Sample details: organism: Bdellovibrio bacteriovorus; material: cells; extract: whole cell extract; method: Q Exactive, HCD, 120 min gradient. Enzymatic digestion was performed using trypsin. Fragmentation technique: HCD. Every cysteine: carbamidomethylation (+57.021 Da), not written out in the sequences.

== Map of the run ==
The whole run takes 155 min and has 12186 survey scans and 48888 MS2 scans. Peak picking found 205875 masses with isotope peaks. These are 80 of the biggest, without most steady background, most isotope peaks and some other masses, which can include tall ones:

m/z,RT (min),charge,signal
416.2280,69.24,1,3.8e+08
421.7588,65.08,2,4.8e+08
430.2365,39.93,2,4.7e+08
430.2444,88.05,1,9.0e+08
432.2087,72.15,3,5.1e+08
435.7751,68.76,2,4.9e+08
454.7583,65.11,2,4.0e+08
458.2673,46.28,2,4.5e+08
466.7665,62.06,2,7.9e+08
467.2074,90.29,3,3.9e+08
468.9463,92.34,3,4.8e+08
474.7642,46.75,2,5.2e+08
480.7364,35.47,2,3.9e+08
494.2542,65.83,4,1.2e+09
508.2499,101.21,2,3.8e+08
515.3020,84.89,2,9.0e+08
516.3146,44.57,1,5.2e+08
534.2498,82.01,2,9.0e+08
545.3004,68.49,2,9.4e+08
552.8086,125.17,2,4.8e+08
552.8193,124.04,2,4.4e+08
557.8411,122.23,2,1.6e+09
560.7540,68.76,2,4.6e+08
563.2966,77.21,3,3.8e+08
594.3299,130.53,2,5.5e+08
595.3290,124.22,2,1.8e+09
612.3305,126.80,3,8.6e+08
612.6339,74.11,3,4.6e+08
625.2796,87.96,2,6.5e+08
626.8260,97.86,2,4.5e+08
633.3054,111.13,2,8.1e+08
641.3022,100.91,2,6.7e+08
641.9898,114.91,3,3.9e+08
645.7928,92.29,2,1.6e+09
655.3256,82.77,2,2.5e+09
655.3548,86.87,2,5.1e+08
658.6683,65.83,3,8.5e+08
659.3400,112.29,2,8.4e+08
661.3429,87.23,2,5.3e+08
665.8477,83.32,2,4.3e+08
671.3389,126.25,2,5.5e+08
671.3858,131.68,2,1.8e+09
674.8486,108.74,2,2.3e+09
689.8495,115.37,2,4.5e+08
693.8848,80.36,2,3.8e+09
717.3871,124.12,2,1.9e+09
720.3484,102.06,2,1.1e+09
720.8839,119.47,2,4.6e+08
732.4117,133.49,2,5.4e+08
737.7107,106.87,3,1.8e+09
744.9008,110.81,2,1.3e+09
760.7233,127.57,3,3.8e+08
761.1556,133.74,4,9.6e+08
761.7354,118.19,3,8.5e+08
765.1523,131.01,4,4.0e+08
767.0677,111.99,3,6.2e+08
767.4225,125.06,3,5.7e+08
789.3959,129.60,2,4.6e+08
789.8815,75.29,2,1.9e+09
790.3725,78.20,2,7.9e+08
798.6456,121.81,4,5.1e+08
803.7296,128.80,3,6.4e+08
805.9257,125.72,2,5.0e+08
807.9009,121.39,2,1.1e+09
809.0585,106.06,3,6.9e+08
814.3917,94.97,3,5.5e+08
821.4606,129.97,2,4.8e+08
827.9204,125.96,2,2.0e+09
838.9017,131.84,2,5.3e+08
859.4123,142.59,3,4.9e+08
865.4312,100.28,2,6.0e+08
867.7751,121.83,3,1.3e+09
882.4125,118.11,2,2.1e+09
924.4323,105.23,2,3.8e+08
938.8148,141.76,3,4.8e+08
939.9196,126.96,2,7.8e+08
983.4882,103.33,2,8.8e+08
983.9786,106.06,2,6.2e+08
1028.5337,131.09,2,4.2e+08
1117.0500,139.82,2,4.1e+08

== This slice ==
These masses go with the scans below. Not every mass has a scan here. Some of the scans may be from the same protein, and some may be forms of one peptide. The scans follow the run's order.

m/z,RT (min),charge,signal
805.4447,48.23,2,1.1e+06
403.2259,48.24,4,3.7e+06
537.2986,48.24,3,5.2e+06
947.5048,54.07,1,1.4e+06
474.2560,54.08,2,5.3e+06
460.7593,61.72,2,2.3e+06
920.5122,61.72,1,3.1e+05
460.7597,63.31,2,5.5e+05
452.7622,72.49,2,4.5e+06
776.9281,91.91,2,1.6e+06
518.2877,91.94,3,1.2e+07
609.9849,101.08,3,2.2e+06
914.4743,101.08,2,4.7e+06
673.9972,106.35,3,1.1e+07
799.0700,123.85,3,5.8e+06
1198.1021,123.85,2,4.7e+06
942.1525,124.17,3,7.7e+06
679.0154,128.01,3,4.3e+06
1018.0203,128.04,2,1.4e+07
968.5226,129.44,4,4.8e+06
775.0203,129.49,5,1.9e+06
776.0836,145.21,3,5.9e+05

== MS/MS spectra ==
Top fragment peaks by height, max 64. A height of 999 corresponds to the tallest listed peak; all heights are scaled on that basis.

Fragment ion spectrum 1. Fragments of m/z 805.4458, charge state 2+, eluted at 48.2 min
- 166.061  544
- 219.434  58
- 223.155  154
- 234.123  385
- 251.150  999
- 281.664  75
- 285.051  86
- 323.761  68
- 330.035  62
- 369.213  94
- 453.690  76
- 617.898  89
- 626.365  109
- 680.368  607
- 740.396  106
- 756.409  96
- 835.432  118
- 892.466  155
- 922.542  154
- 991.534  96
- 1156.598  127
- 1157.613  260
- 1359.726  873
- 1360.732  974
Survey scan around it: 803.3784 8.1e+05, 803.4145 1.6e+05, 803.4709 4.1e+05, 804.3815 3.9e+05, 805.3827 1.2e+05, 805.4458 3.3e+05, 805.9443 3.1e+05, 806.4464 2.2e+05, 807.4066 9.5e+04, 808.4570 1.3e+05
Ranked matches:
- IHPTAVVHETAHLGK (0.90)
Identified fragments: a_2 223.155, b_2 251.150, internal-PTAV 369.213, y_6 626.365, y_13++ 680.368, y_14-NH3++ 740.396, y_8 892.466, y_9 991.534, b_11 1156.598, y_13 1359.726, y_13 isotope 1360.732

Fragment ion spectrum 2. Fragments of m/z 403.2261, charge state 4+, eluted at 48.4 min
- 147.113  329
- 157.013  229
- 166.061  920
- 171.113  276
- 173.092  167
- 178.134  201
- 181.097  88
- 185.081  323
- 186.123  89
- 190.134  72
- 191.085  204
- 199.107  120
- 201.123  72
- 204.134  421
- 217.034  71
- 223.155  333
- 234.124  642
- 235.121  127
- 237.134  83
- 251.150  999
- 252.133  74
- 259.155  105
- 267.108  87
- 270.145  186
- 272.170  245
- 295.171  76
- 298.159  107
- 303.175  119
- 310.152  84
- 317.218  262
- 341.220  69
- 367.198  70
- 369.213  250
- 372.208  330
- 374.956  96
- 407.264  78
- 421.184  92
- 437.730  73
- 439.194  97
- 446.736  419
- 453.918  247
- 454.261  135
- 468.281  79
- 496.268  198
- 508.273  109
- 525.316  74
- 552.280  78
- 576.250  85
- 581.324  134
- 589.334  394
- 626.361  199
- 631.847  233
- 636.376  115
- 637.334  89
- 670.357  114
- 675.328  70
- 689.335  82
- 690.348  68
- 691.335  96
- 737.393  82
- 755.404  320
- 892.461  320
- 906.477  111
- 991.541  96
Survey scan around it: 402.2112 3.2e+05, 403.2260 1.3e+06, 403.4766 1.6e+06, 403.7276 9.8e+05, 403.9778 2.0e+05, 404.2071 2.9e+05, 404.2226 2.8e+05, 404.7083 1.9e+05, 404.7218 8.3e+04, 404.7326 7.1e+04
Same neutral mass as scan 1, in a different charge state and at about the same time. Recurring here: scan 1's b_2, y_6, y_8 and y_9.
Ranked matches:
- IHPTAVVHETAHLGK (0.99)
Identified fragments: y_1 147.113, y_2-H2O 186.123, y_2 204.134, a_2 223.155, b_2 251.150, internal-PTA-H2O 252.133, internal-PTA 270.145, y_8+++ 298.159, internal-TAH 310.152, y_3 317.218, internal-PTAV 369.213, y_14++++ 374.956, y_8-H2O++ 437.730, internal-HETA 439.194, y_8++ 446.736, y_13+++ 453.918, internal-PTAVV 468.281, y_9++ 496.268, y_5 525.316, y_11++ 581.324, y_6 626.361, y_12++ 631.847, y_7-H2O 737.393, y_7 755.404, y_8 892.461, y_9 991.541

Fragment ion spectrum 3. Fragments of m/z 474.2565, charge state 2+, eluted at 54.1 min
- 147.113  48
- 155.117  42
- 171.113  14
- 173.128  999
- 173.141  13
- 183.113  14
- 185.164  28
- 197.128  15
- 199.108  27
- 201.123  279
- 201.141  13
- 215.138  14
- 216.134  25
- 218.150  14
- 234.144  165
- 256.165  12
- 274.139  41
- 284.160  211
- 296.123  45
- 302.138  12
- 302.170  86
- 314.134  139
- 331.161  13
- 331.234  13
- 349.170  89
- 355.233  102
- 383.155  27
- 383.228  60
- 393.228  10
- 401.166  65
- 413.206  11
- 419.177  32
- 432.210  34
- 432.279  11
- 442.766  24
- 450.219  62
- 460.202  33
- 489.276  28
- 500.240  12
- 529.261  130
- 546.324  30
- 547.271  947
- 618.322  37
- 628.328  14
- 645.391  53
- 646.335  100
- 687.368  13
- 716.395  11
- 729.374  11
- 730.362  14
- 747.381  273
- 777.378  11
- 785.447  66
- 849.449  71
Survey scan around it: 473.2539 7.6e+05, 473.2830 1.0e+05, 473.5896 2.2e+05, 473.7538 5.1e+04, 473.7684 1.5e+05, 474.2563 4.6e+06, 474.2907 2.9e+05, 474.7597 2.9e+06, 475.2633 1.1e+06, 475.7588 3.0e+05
Ranked matches:
- SLTVPTDSK (0.99)
Identified fragments: y_1 147.113, internal-PT-CO 171.113, a_2 173.128, b_2-H2O 183.113, internal-VP 197.128, internal-PT 199.108, b_2 201.123, internal-LT 215.138, y_2-H2O 216.134, y_2 234.144, y_5++ 274.139, b_3-H2O 284.160, internal-PTD-H2O 296.123, b_3 302.170, internal-PTD 314.134, y_3-H2O 331.161, y_3 349.170, b_4-H2O 383.228, internal-PTDS 401.166, y_4-H2O 432.210, y_4 450.219, y_5-H2O 529.261, y_5 547.271, y_6-H2O 628.328, y_6 646.335, y_7-H2O 729.374, y_7-NH3 730.362, y_7 747.381

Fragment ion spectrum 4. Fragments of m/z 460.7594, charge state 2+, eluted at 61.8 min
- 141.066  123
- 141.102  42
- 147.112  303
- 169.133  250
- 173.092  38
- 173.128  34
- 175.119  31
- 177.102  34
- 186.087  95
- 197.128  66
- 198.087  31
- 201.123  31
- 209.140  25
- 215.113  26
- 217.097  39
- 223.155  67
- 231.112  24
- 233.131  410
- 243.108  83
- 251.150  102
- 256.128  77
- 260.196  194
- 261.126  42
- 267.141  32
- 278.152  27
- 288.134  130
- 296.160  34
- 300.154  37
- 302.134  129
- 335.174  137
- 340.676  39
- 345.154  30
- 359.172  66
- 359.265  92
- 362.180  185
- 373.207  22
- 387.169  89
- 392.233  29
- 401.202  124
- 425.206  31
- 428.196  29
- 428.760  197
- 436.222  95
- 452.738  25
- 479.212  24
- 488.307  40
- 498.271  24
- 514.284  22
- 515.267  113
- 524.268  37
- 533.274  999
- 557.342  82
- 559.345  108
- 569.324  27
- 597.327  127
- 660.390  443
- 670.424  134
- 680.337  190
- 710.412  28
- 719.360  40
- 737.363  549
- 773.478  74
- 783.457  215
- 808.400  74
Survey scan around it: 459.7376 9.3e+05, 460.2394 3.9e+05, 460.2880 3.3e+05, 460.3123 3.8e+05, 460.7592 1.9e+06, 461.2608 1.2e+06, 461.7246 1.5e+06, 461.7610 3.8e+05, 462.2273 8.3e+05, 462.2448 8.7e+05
Ranked matches:
- M(+15.99)ITAEVIK (0.99)
Identified fragments: y_1 147.112, b_2-CH4SO 197.128, a_2 233.131, y_2 260.196, b_2 261.126, internal-AEV 300.154, internal-TAE 302.134, y_3 359.265, internal-TAEV 401.202, precursor-CH4SO++ 428.760, y_4 488.307, y_5 559.345, b_6-CH4SO 597.327, y_6 660.390, b_7-CH4SO 710.412, y_7 773.478
Likely co-fragmented peptide: GGAGFPTGMK (2+), giving b_3 186.087, b_4 243.108, y_2 278.152, y_3 335.174, y_4 436.222, y_5 533.274, y_7 737.363, y_8 808.400

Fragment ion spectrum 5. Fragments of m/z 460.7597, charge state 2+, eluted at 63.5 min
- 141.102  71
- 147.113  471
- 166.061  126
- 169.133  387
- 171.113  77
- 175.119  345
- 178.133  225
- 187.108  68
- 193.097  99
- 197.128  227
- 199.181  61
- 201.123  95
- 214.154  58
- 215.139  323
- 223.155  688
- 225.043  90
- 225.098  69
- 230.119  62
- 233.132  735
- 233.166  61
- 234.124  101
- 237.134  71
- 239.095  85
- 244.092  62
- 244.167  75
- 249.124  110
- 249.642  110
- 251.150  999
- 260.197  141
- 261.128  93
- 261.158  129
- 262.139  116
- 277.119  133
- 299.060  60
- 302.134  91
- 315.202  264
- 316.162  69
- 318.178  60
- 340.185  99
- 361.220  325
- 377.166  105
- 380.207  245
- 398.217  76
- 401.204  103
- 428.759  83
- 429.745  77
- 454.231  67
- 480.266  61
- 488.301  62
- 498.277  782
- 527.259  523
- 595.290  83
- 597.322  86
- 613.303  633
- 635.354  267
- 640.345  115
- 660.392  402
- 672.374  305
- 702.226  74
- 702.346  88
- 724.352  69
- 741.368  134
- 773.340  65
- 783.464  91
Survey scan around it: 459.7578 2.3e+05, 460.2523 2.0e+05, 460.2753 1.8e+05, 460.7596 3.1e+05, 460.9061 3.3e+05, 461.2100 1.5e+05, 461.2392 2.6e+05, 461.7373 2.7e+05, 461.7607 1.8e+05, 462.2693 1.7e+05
The same precursor as scan 4, but 2 min later. Shared peaks include scan 4's b_2, y_1, y_2 and y_6.
Ranked matches:
- M(+15.99)ITAEVIK (0.95)
Identified fragments: y_1 147.113, b_2-CH4SO 197.128, a_2 233.132, y_2 260.197, b_2 261.128, precursor-CH4SO++ 428.759, b_6-CH4SO 597.322, y_6 660.392

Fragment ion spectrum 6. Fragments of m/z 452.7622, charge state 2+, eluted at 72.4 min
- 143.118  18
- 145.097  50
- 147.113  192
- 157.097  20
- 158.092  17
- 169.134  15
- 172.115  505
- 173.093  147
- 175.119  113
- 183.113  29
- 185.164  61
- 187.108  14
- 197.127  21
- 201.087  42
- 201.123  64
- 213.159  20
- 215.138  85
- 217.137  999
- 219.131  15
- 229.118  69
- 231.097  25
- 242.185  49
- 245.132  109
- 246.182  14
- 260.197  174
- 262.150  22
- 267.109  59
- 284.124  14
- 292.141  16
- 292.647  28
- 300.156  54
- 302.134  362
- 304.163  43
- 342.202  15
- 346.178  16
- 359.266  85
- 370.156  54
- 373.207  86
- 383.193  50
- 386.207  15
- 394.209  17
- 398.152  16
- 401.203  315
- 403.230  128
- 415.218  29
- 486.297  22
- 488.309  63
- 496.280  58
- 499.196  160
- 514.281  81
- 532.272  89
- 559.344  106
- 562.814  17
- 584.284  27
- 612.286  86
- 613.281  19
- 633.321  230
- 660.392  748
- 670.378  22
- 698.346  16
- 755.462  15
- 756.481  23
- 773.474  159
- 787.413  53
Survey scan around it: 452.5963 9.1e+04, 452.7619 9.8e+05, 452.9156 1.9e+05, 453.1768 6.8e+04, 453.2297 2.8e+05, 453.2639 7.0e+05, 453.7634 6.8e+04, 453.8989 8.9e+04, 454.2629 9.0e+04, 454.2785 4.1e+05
Compared with scan 4, this peptide measures about 15.99 Da lighter. Shared peaks include scan 4's y_1, y_2, y_3, y_4, y_5, y_6 and y_7. Shifted by that mass: scan 4's b_2 to 245.132.
Ranked matches:
- MITAEVIK (0.99)
Identified fragments: internal-TA-CO 145.097, y_1 147.113, internal-TA 173.093, internal-VI-CO 185.164, internal-IT-H2O 197.127, internal-AE 201.087, internal-EV-CO 201.123, internal-VI 213.159, internal-IT 215.138, a_2 217.137, internal-EV 229.118, y_2-H2O 242.185, b_2 245.132, y_2 260.197, internal-TAE-H2O 284.124, internal-AEV 300.156, internal-TAE 302.134, internal-EVI 342.202, b_3 346.178, y_3 359.266, internal-TAEV 401.203, internal-ITAE 415.218, y_4 488.309, y_5 559.344, y_6 660.392, y_7-H2O 755.462, y_7 773.474

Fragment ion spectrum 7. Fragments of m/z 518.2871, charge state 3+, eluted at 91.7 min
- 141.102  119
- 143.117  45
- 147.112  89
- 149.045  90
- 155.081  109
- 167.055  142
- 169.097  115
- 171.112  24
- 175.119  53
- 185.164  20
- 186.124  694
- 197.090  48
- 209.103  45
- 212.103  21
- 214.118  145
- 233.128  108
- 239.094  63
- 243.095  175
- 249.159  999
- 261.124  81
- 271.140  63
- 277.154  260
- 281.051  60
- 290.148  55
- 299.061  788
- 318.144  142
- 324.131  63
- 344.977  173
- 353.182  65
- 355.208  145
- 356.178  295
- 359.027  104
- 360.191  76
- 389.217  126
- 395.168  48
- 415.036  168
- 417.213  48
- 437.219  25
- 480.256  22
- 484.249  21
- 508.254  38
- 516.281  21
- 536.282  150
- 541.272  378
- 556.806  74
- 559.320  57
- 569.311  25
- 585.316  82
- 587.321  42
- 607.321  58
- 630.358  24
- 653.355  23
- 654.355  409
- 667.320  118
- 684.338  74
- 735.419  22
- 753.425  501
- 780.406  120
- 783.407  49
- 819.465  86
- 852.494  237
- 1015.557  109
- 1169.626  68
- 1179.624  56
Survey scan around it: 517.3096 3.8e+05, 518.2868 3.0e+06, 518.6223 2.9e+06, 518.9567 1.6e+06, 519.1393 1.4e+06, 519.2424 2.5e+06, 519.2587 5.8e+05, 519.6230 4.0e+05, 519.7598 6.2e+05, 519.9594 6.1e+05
Ranked matches:
- NVGLGPYVVIGEHAK (0.99)
Identified fragments: y_1 147.112, a_2 186.124, b_2-NH3 197.090, b_2 214.118, b_3 271.140, internal-GPY 318.144, internal-GEH 324.131, y_3 355.208, internal-PYV 360.191, internal-GEHA 395.168, internal-GPYV 417.213, y_4 484.249, y_5 541.272, y_10++ 556.806, y_11++ 585.316, y_6 654.355, b_7-NH3 684.338, y_7-H2O 735.419, y_7 753.425, b_8-NH3 783.407, y_8 852.494, y_9 1015.557, y_11 1169.626

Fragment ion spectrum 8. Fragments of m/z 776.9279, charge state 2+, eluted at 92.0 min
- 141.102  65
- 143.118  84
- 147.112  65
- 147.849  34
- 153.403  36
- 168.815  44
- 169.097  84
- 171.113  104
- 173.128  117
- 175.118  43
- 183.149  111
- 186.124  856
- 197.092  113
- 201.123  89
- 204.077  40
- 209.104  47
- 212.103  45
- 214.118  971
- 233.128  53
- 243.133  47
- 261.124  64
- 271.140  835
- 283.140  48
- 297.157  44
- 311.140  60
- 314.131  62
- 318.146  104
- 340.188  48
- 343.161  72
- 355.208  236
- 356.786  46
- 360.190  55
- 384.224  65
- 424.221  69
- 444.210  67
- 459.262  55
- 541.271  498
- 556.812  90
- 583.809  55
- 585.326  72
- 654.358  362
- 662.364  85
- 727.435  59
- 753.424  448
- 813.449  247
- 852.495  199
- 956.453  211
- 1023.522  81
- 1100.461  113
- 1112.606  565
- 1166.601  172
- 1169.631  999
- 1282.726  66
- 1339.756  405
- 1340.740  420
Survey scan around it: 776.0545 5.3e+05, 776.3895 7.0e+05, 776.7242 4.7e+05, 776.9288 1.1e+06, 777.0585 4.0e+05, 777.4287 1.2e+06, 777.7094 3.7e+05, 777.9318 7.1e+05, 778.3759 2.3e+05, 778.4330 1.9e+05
The same neutral mass as scan 7, at another charge and at about the same time. The peaks in common include that scan's y_3, y_5, y_6, y_7, y_8, y_10++, y_11 and y_11++.
Ranked matches:
- NVGLGPYVVIGEHAK (0.99)
Identified fragments: internal-GL-CO 143.118, y_1 147.112, internal-GL 171.113, a_2 186.124, b_2-NH3 197.092, y_2-NH3 201.123, internal-HA 209.104, b_2 214.118, internal-PY-CO 233.128, internal-PY 261.124, b_3 271.140, internal-GPY 318.146, y_3 355.208, internal-PYV 360.190, b_4 384.224, b_5-NH3 424.221, internal-PYVV 459.262, y_5 541.271, y_10++ 556.812, y_11++ 585.326, y_6 654.358, y_7 753.424, y_8 852.495, y_10 1112.606, y_11 1169.631, y_12 1282.726

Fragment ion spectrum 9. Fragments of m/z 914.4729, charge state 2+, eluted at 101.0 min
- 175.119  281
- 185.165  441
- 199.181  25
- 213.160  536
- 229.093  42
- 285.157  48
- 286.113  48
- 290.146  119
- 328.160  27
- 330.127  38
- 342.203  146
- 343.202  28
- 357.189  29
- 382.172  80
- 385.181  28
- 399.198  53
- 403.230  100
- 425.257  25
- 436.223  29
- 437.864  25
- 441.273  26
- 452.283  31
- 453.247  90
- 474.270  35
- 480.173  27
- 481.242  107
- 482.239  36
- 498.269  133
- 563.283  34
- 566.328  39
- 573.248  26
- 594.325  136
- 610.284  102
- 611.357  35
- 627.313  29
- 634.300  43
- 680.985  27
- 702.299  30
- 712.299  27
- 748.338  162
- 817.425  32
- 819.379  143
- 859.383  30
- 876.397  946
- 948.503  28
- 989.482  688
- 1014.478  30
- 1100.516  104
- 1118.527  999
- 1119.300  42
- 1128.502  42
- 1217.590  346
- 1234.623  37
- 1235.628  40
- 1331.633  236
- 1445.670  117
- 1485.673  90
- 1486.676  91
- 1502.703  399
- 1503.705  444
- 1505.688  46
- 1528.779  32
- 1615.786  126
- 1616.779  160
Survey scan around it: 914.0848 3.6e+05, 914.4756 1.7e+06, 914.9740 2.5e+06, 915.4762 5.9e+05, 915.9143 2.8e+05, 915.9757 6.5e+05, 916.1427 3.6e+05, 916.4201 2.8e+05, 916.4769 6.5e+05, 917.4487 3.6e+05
Ranked matches:
- VIIGNNVELGANCAIDR (0.99)
Identified fragments: y_1 175.119, a_2 185.165, b_2 213.160, internal-NN 229.093, internal-IGN 285.157, internal-GNN 286.113, y_2 290.146, internal-NNV 328.160, internal-VEL 342.203, internal-GNNV 385.181, internal-IGNN 399.198, y_3 403.230, y_4 474.270, b_6-NH3 594.325, b_6 611.357, y_5 634.300, y_6 748.338, y_7 819.379, y_8-NH3 859.383, y_8 876.397, y_9 989.482, y_10-H2O 1100.516, y_10 1118.527, y_11 1217.590, y_12 1331.633, y_13 1445.670, y_14-NH3 1485.673, y_14-NH3 isotope 1486.676, y_14 1502.703, y_14 isotope 1503.705, y_15 1615.786, y_15 isotope 1616.779

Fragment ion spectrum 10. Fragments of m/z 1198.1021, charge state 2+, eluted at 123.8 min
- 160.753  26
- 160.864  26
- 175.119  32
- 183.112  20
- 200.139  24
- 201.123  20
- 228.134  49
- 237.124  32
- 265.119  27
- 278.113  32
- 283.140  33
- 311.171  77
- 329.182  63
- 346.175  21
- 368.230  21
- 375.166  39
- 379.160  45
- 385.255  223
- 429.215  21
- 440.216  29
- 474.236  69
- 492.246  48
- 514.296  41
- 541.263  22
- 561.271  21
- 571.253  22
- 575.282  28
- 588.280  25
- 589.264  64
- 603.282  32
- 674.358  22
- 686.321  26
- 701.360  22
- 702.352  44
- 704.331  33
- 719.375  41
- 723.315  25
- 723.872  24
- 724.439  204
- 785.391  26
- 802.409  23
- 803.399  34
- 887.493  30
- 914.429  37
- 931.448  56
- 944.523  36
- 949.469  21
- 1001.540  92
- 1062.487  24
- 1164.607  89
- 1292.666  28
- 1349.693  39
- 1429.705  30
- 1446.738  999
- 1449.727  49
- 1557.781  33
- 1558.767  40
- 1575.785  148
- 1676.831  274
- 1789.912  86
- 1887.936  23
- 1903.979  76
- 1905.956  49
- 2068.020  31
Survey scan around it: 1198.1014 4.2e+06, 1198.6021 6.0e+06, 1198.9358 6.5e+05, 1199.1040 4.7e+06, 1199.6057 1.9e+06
Ranked matches:
- GAVTYNLTEPGQYGGYPLEPLR (0.99)
Identified fragments: y_1 175.119, internal-VT-H2O 183.112, a_3 200.139, internal-VT 201.123, b_3 228.134, internal-TY-CO 237.124, internal-TY 265.119, internal-YN 278.113, internal-PGQ 283.140, b_4-H2O 311.171, b_4 329.182, y_3-NH3 368.230, internal-GGYP 375.166, internal-TYN 379.160, y_3 385.255, b_5-H2O 474.236, b_5 492.246, y_4 514.296, b_6-H2O 588.280, b_6-NH3 589.264, b_7-H2O 701.360, b_7-NH3 702.352, b_7 719.375, y_13++ 723.872, y_6 724.439, b_8-H2O 802.409, b_8-NH3 803.399, y_7 887.493, b_9-H2O 931.448, y_8 944.523, b_9 949.469, y_9 1001.540, y_10 1164.607, y_11 1292.666, y_12 1349.693, y_13-NH3 1429.705, y_13 1446.738, y_14-H2O 1557.781, y_14-NH3 1558.767, y_14 1575.785, y_15 1676.831, y_16 1789.912, y_17 1903.979

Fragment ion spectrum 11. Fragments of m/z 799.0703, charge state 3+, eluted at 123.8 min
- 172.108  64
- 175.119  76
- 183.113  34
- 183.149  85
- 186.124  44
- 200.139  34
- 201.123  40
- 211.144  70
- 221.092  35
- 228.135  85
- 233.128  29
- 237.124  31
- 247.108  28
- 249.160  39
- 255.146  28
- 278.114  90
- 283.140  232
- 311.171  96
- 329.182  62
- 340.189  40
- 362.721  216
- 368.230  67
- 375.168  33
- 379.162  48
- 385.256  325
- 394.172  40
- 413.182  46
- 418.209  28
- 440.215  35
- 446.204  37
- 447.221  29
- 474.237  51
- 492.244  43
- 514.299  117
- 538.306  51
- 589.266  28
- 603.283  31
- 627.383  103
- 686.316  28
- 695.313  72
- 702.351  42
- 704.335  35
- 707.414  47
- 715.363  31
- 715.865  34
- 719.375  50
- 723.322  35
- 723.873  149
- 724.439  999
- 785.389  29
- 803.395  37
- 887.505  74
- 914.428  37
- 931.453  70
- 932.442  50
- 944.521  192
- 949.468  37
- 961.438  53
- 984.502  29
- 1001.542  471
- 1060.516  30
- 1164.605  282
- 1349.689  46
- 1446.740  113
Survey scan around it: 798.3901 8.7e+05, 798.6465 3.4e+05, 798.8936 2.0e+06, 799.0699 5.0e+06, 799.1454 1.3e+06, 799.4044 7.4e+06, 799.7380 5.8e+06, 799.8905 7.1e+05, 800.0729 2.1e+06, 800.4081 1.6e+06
The same neutral mass as scan 10, at another charge and at about the same time. Shared peaks include scan 10's y_6, y_7, y_8, y_9, y_10, y_12, y_13 and y_13++.
Ranked matches:
- GAVTYNLTEPGQYGGYPLEPLR (0.99)
Identified fragments: y_1 175.119, internal-VT-H2O 183.113, internal-PL-CO 183.149, a_3 200.139, internal-VT 201.123, internal-PL 211.144, internal-YG 221.092, b_3 228.135, internal-YN 278.114, internal-PGQ 283.140, b_4-H2O 311.171, b_4 329.182, internal-PLE 340.189, y_6++ 362.721, y_3-NH3 368.230, internal-GGYP 375.168, internal-TYN 379.162, y_3 385.256, internal-PGQY 446.204, b_5-H2O 474.237, b_5 492.244, y_4 514.299, b_6-NH3 589.266, y_5 627.383, b_7-NH3 702.351, y_6-NH3 707.414, y_13-NH3++ 715.363, y_13-NH3++ isotope 715.865, b_7 719.375, y_13++ 723.873, y_6 724.439, b_8-NH3 803.395, y_7 887.505, b_9-H2O 931.453, b_9-NH3 932.442, y_8 944.521, b_9 949.468, y_9 1001.542, y_10 1164.605, y_12 1349.689, y_13 1446.740

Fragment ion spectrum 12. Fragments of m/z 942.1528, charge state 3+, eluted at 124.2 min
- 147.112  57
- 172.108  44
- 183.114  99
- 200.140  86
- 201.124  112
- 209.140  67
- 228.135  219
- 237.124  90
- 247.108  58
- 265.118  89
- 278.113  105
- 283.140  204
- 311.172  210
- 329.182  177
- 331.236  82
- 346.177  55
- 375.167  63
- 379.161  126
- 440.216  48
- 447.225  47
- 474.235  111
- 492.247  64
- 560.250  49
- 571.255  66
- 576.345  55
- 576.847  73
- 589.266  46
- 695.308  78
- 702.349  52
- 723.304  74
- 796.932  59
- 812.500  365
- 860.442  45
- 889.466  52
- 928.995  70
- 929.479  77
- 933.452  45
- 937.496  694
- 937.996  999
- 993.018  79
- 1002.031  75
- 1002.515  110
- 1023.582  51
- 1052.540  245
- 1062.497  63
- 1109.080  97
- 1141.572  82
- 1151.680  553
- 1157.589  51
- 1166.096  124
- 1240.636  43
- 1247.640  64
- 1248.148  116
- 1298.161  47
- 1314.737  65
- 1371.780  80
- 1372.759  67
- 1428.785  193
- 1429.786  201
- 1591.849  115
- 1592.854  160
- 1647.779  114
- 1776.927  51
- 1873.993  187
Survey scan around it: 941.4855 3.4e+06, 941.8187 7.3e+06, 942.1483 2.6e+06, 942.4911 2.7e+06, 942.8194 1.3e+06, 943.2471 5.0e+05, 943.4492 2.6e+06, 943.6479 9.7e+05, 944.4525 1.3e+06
Ranked matches:
- GAVTYNLTEPGQYGGYPLEPLRDALK selected as M+2 (0.99)
Identified fragments: y_1 147.112, internal-VT-H2O 183.114, a_3 200.140, internal-VT 201.124, b_3 228.135, internal-TY-CO 237.124, internal-TY-H2O 247.108, internal-TY 265.118, internal-YN 278.113, internal-PGQ 283.140, b_4-H2O 311.172, b_4 329.182, y_3 331.236, internal-GGYP 375.167, internal-TYN 379.161, b_5-H2O 474.235, b_5 492.247, internal-PGQYGG 560.250, y_10++ 576.345, y_10++ isotope 576.847, b_6-NH3 589.266, b_7-NH3 702.349, y_7 812.500, y_17++ 937.496, y_17++ isotope 937.996, y_18-H2O++ 993.018, y_19++ 1052.540, y_20++ 1109.080, y_10 1151.680, y_21-NH3++ 1157.589, y_21++ 1166.096, y_22++ 1247.640, y_22++ isotope 1248.148, y_23++ 1298.161, y_11 1314.737, y_12 1371.780, y_13 1428.785, y_13 isotope 1429.786, y_14 1591.849, y_14 isotope 1592.854, y_16 1776.927, y_17 1873.993

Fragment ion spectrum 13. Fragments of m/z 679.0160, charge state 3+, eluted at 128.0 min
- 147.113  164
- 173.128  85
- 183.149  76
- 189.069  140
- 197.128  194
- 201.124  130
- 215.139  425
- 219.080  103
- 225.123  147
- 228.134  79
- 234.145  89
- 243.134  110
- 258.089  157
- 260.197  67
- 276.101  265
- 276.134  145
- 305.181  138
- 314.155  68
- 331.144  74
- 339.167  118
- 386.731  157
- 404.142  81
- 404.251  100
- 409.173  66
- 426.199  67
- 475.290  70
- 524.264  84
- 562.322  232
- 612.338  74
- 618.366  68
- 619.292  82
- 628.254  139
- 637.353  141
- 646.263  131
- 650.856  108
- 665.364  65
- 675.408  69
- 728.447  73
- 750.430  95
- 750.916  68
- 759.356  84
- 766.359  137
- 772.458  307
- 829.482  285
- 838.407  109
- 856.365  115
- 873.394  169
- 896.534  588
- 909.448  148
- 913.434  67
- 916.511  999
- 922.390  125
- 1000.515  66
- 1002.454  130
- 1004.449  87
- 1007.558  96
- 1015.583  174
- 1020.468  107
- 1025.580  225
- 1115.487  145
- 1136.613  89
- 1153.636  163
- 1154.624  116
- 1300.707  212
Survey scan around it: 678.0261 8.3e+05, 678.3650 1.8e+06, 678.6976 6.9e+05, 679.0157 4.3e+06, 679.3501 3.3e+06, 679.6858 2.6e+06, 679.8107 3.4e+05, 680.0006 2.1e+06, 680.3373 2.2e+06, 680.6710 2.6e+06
Ranked matches:
- ELNSSDLNFVSGPLSAVASK (0.99)
Identified fragments: y_1 147.113, internal-LS-CO 173.128, internal-LS 201.124, a_2 215.139, b_2-H2O 225.123, internal-LN 228.134, y_2 234.145, b_2 243.134, y_3 305.181, b_3-H2O 339.167, y_8++ 386.731, internal-NSSD 404.142, y_4 404.251, b_4-H2O 426.199, y_5 475.290, y_6 562.322, b_6-H2O 628.254, b_6 646.263, y_7 675.408, b_7 759.356, y_8 772.458, y_9 829.482, b_8-NH3 856.365, b_8 873.394, y_10 916.511, b_9-H2O 1002.454, y_11 1015.583, b_9 1020.468

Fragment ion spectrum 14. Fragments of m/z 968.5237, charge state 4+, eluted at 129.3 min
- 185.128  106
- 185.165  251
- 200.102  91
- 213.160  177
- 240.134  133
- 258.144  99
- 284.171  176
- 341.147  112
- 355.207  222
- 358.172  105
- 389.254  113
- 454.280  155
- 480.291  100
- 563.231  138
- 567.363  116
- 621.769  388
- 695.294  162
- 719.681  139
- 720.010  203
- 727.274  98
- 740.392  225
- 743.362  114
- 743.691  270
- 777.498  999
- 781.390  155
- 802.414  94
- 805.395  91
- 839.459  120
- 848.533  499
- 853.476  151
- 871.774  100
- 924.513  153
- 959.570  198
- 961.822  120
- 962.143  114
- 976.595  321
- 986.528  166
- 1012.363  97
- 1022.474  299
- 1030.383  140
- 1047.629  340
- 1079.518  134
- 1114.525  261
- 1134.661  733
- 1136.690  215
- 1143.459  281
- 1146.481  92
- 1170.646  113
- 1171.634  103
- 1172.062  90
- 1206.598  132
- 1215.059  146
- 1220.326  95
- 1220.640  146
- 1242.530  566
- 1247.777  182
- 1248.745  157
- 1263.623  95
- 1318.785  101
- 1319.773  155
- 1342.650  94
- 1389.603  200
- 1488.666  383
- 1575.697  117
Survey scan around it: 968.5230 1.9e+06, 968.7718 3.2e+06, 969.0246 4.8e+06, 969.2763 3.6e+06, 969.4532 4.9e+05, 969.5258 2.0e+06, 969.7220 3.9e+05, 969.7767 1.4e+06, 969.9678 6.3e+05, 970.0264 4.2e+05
Ranked matches:
- VLPPEQCDSESLVFVSKPDQLALAISAQAPIIVAHK (0.90)
Identified fragments: internal-LA 185.128, a_2 185.165, internal-AQ 200.102, b_2 213.160, y_2 284.171, internal-PDQ 341.147, y_3 355.207, internal-SAQA 358.172, y_7++ 389.254, y_4 454.280, y_9-NH3++ 480.291, y_5 567.363, internal-PPEQCD 727.274, y_7 777.498, y_8 848.533, y_9-NH3 959.570, y_9 976.595, y_10 1047.629, y_11 1134.661, y_34+++ 1220.326, b_11 1242.530, y_13 1318.785

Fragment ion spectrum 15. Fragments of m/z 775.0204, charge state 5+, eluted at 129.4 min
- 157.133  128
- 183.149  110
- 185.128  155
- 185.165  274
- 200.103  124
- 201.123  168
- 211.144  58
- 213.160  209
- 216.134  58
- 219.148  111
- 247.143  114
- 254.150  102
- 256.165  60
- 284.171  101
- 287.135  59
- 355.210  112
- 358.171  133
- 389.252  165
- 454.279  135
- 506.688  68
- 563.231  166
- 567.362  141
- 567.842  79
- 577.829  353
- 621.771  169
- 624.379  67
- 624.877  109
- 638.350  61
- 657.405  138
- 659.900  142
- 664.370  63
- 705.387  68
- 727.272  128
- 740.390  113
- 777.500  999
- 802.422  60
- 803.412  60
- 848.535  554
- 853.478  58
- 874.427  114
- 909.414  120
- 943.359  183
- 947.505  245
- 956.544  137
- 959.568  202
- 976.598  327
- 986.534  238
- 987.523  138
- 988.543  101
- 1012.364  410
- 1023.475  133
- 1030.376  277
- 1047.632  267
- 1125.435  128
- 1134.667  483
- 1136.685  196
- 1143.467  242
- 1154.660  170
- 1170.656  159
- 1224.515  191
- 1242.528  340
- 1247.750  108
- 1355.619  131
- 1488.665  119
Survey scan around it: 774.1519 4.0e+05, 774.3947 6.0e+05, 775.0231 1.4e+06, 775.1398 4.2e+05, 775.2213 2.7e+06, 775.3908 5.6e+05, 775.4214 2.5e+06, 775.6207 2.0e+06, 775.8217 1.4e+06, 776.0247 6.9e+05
Same neutral mass as scan 14, in a different charge state and at about the same time. The peaks in common include scan 14's y_4, y_5, y_7, y_7++, y_8, y_9, y_10 and y_11.
Ranked matches:
- VLPPEQCDSESLVFVSKPDQLALAISAQAPIIVAHK (0.90)
Identified fragments: internal-LA-CO 157.133, internal-LP-CO 183.149, internal-LA 185.128, a_2 185.165, internal-AQ 200.103, internal-SL 201.123, internal-LP 211.144, b_2 213.160, internal-SK 216.134, internal-VF-CO 219.148, internal-VF 247.143, internal-ALA 256.165, y_2 284.171, internal-SAQ 287.135, y_3 355.210, internal-SAQA 358.171, y_7++ 389.252, y_4 454.279, y_5 567.362, y_11++ 567.842, y_12++ 624.379, internal-PDQLAL 638.350, y_13++ 659.900, b_6 664.370, internal-PPEQCD 727.272, y_7 777.500, y_8 848.535, y_9-NH3 959.568, y_9 976.598, y_10 1047.632, y_11 1134.667, b_11-H2O 1224.515, b_11 1242.528, y_12 1247.750, b_12 1355.619

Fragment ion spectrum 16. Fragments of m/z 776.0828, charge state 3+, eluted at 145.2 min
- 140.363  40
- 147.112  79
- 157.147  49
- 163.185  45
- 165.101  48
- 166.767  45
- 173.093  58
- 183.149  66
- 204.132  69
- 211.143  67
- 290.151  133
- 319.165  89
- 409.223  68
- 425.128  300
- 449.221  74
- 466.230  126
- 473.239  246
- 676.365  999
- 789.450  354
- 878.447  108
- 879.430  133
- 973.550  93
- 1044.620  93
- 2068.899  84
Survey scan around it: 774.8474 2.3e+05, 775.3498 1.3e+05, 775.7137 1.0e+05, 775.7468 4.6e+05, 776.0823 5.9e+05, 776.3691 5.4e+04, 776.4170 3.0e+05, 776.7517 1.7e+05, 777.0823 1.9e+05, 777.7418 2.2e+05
Ranked matches:
- AAFFTAGSVQLGMAAILPLFDGK selected as M+1 (0.90)
Identified fragments: y_1 147.112, internal-TA 173.093, internal-LP-CO 183.149, y_2 204.132, internal-LP 211.143, b_3 290.151, y_3 319.165, y_4 466.230, internal-PLFD 473.239, y_6 676.365, y_7 789.450, y_10 1044.620

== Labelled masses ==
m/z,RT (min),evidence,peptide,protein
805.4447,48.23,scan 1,IHPTAVVHETAHLGK,lpxD
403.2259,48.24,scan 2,IHPTAVVHETAHLGK,lpxD
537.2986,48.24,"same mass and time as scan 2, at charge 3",IHPTAVVHETAHLGK,lpxD
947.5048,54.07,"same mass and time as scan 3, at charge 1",SLTVPTDSK,lpxD
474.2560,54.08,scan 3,SLTVPTDSK,lpxD
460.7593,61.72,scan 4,M(+15.99)ITAEVIK,lpxD
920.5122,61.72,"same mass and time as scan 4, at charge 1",M(+15.99)ITAEVIK,lpxD
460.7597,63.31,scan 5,M(+15.99)ITAEVIK,lpxD
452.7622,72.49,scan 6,MITAEVIK,lpxD
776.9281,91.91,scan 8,NVGLGPYVVIGEHAK,lpxD
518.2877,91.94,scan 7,NVGLGPYVVIGEHAK,lpxD
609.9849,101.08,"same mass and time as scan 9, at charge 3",VIIGNNVELGANCAIDR,lpxD
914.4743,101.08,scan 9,VIIGNNVELGANCAIDR,lpxD
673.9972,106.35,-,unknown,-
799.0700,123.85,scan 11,GAVTYNLTEPGQYGGYPLEPLR,lpxD
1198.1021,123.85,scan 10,GAVTYNLTEPGQYGGYPLEPLR,lpxD
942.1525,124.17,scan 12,GAVTYNLTEPGQYGGYPLEPLRDALK selected as M+2,lpxD
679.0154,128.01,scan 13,ELNSSDLNFVSGPLSAVASK,lpxD
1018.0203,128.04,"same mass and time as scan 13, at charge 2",ELNSSDLNFVSGPLSAVASK,lpxD
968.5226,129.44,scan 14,VLPPEQCDSESLVFVSKPDQLALAISAQAPIIVAHK,lpxD
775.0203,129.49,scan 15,VLPPEQCDSESLVFVSKPDQLALAISAQAPIIVAHK,lpxD
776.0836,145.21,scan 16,AAFFTAGSVQLGMAAILPLFDGK selected as M+1,lpxD

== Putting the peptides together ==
- Scans 1, 2, 3, 4, 5, 6, 7, 8, 9, 10, 11, 12, 13, 14, 15 and 16: 10 peptides of UDP-3-O-acylglucosamine N-acyltransferase (lpxD, Q6MPA8). These scans cover residues 8-103, 113-142, 215-231 and 303-328 of its 355 residues.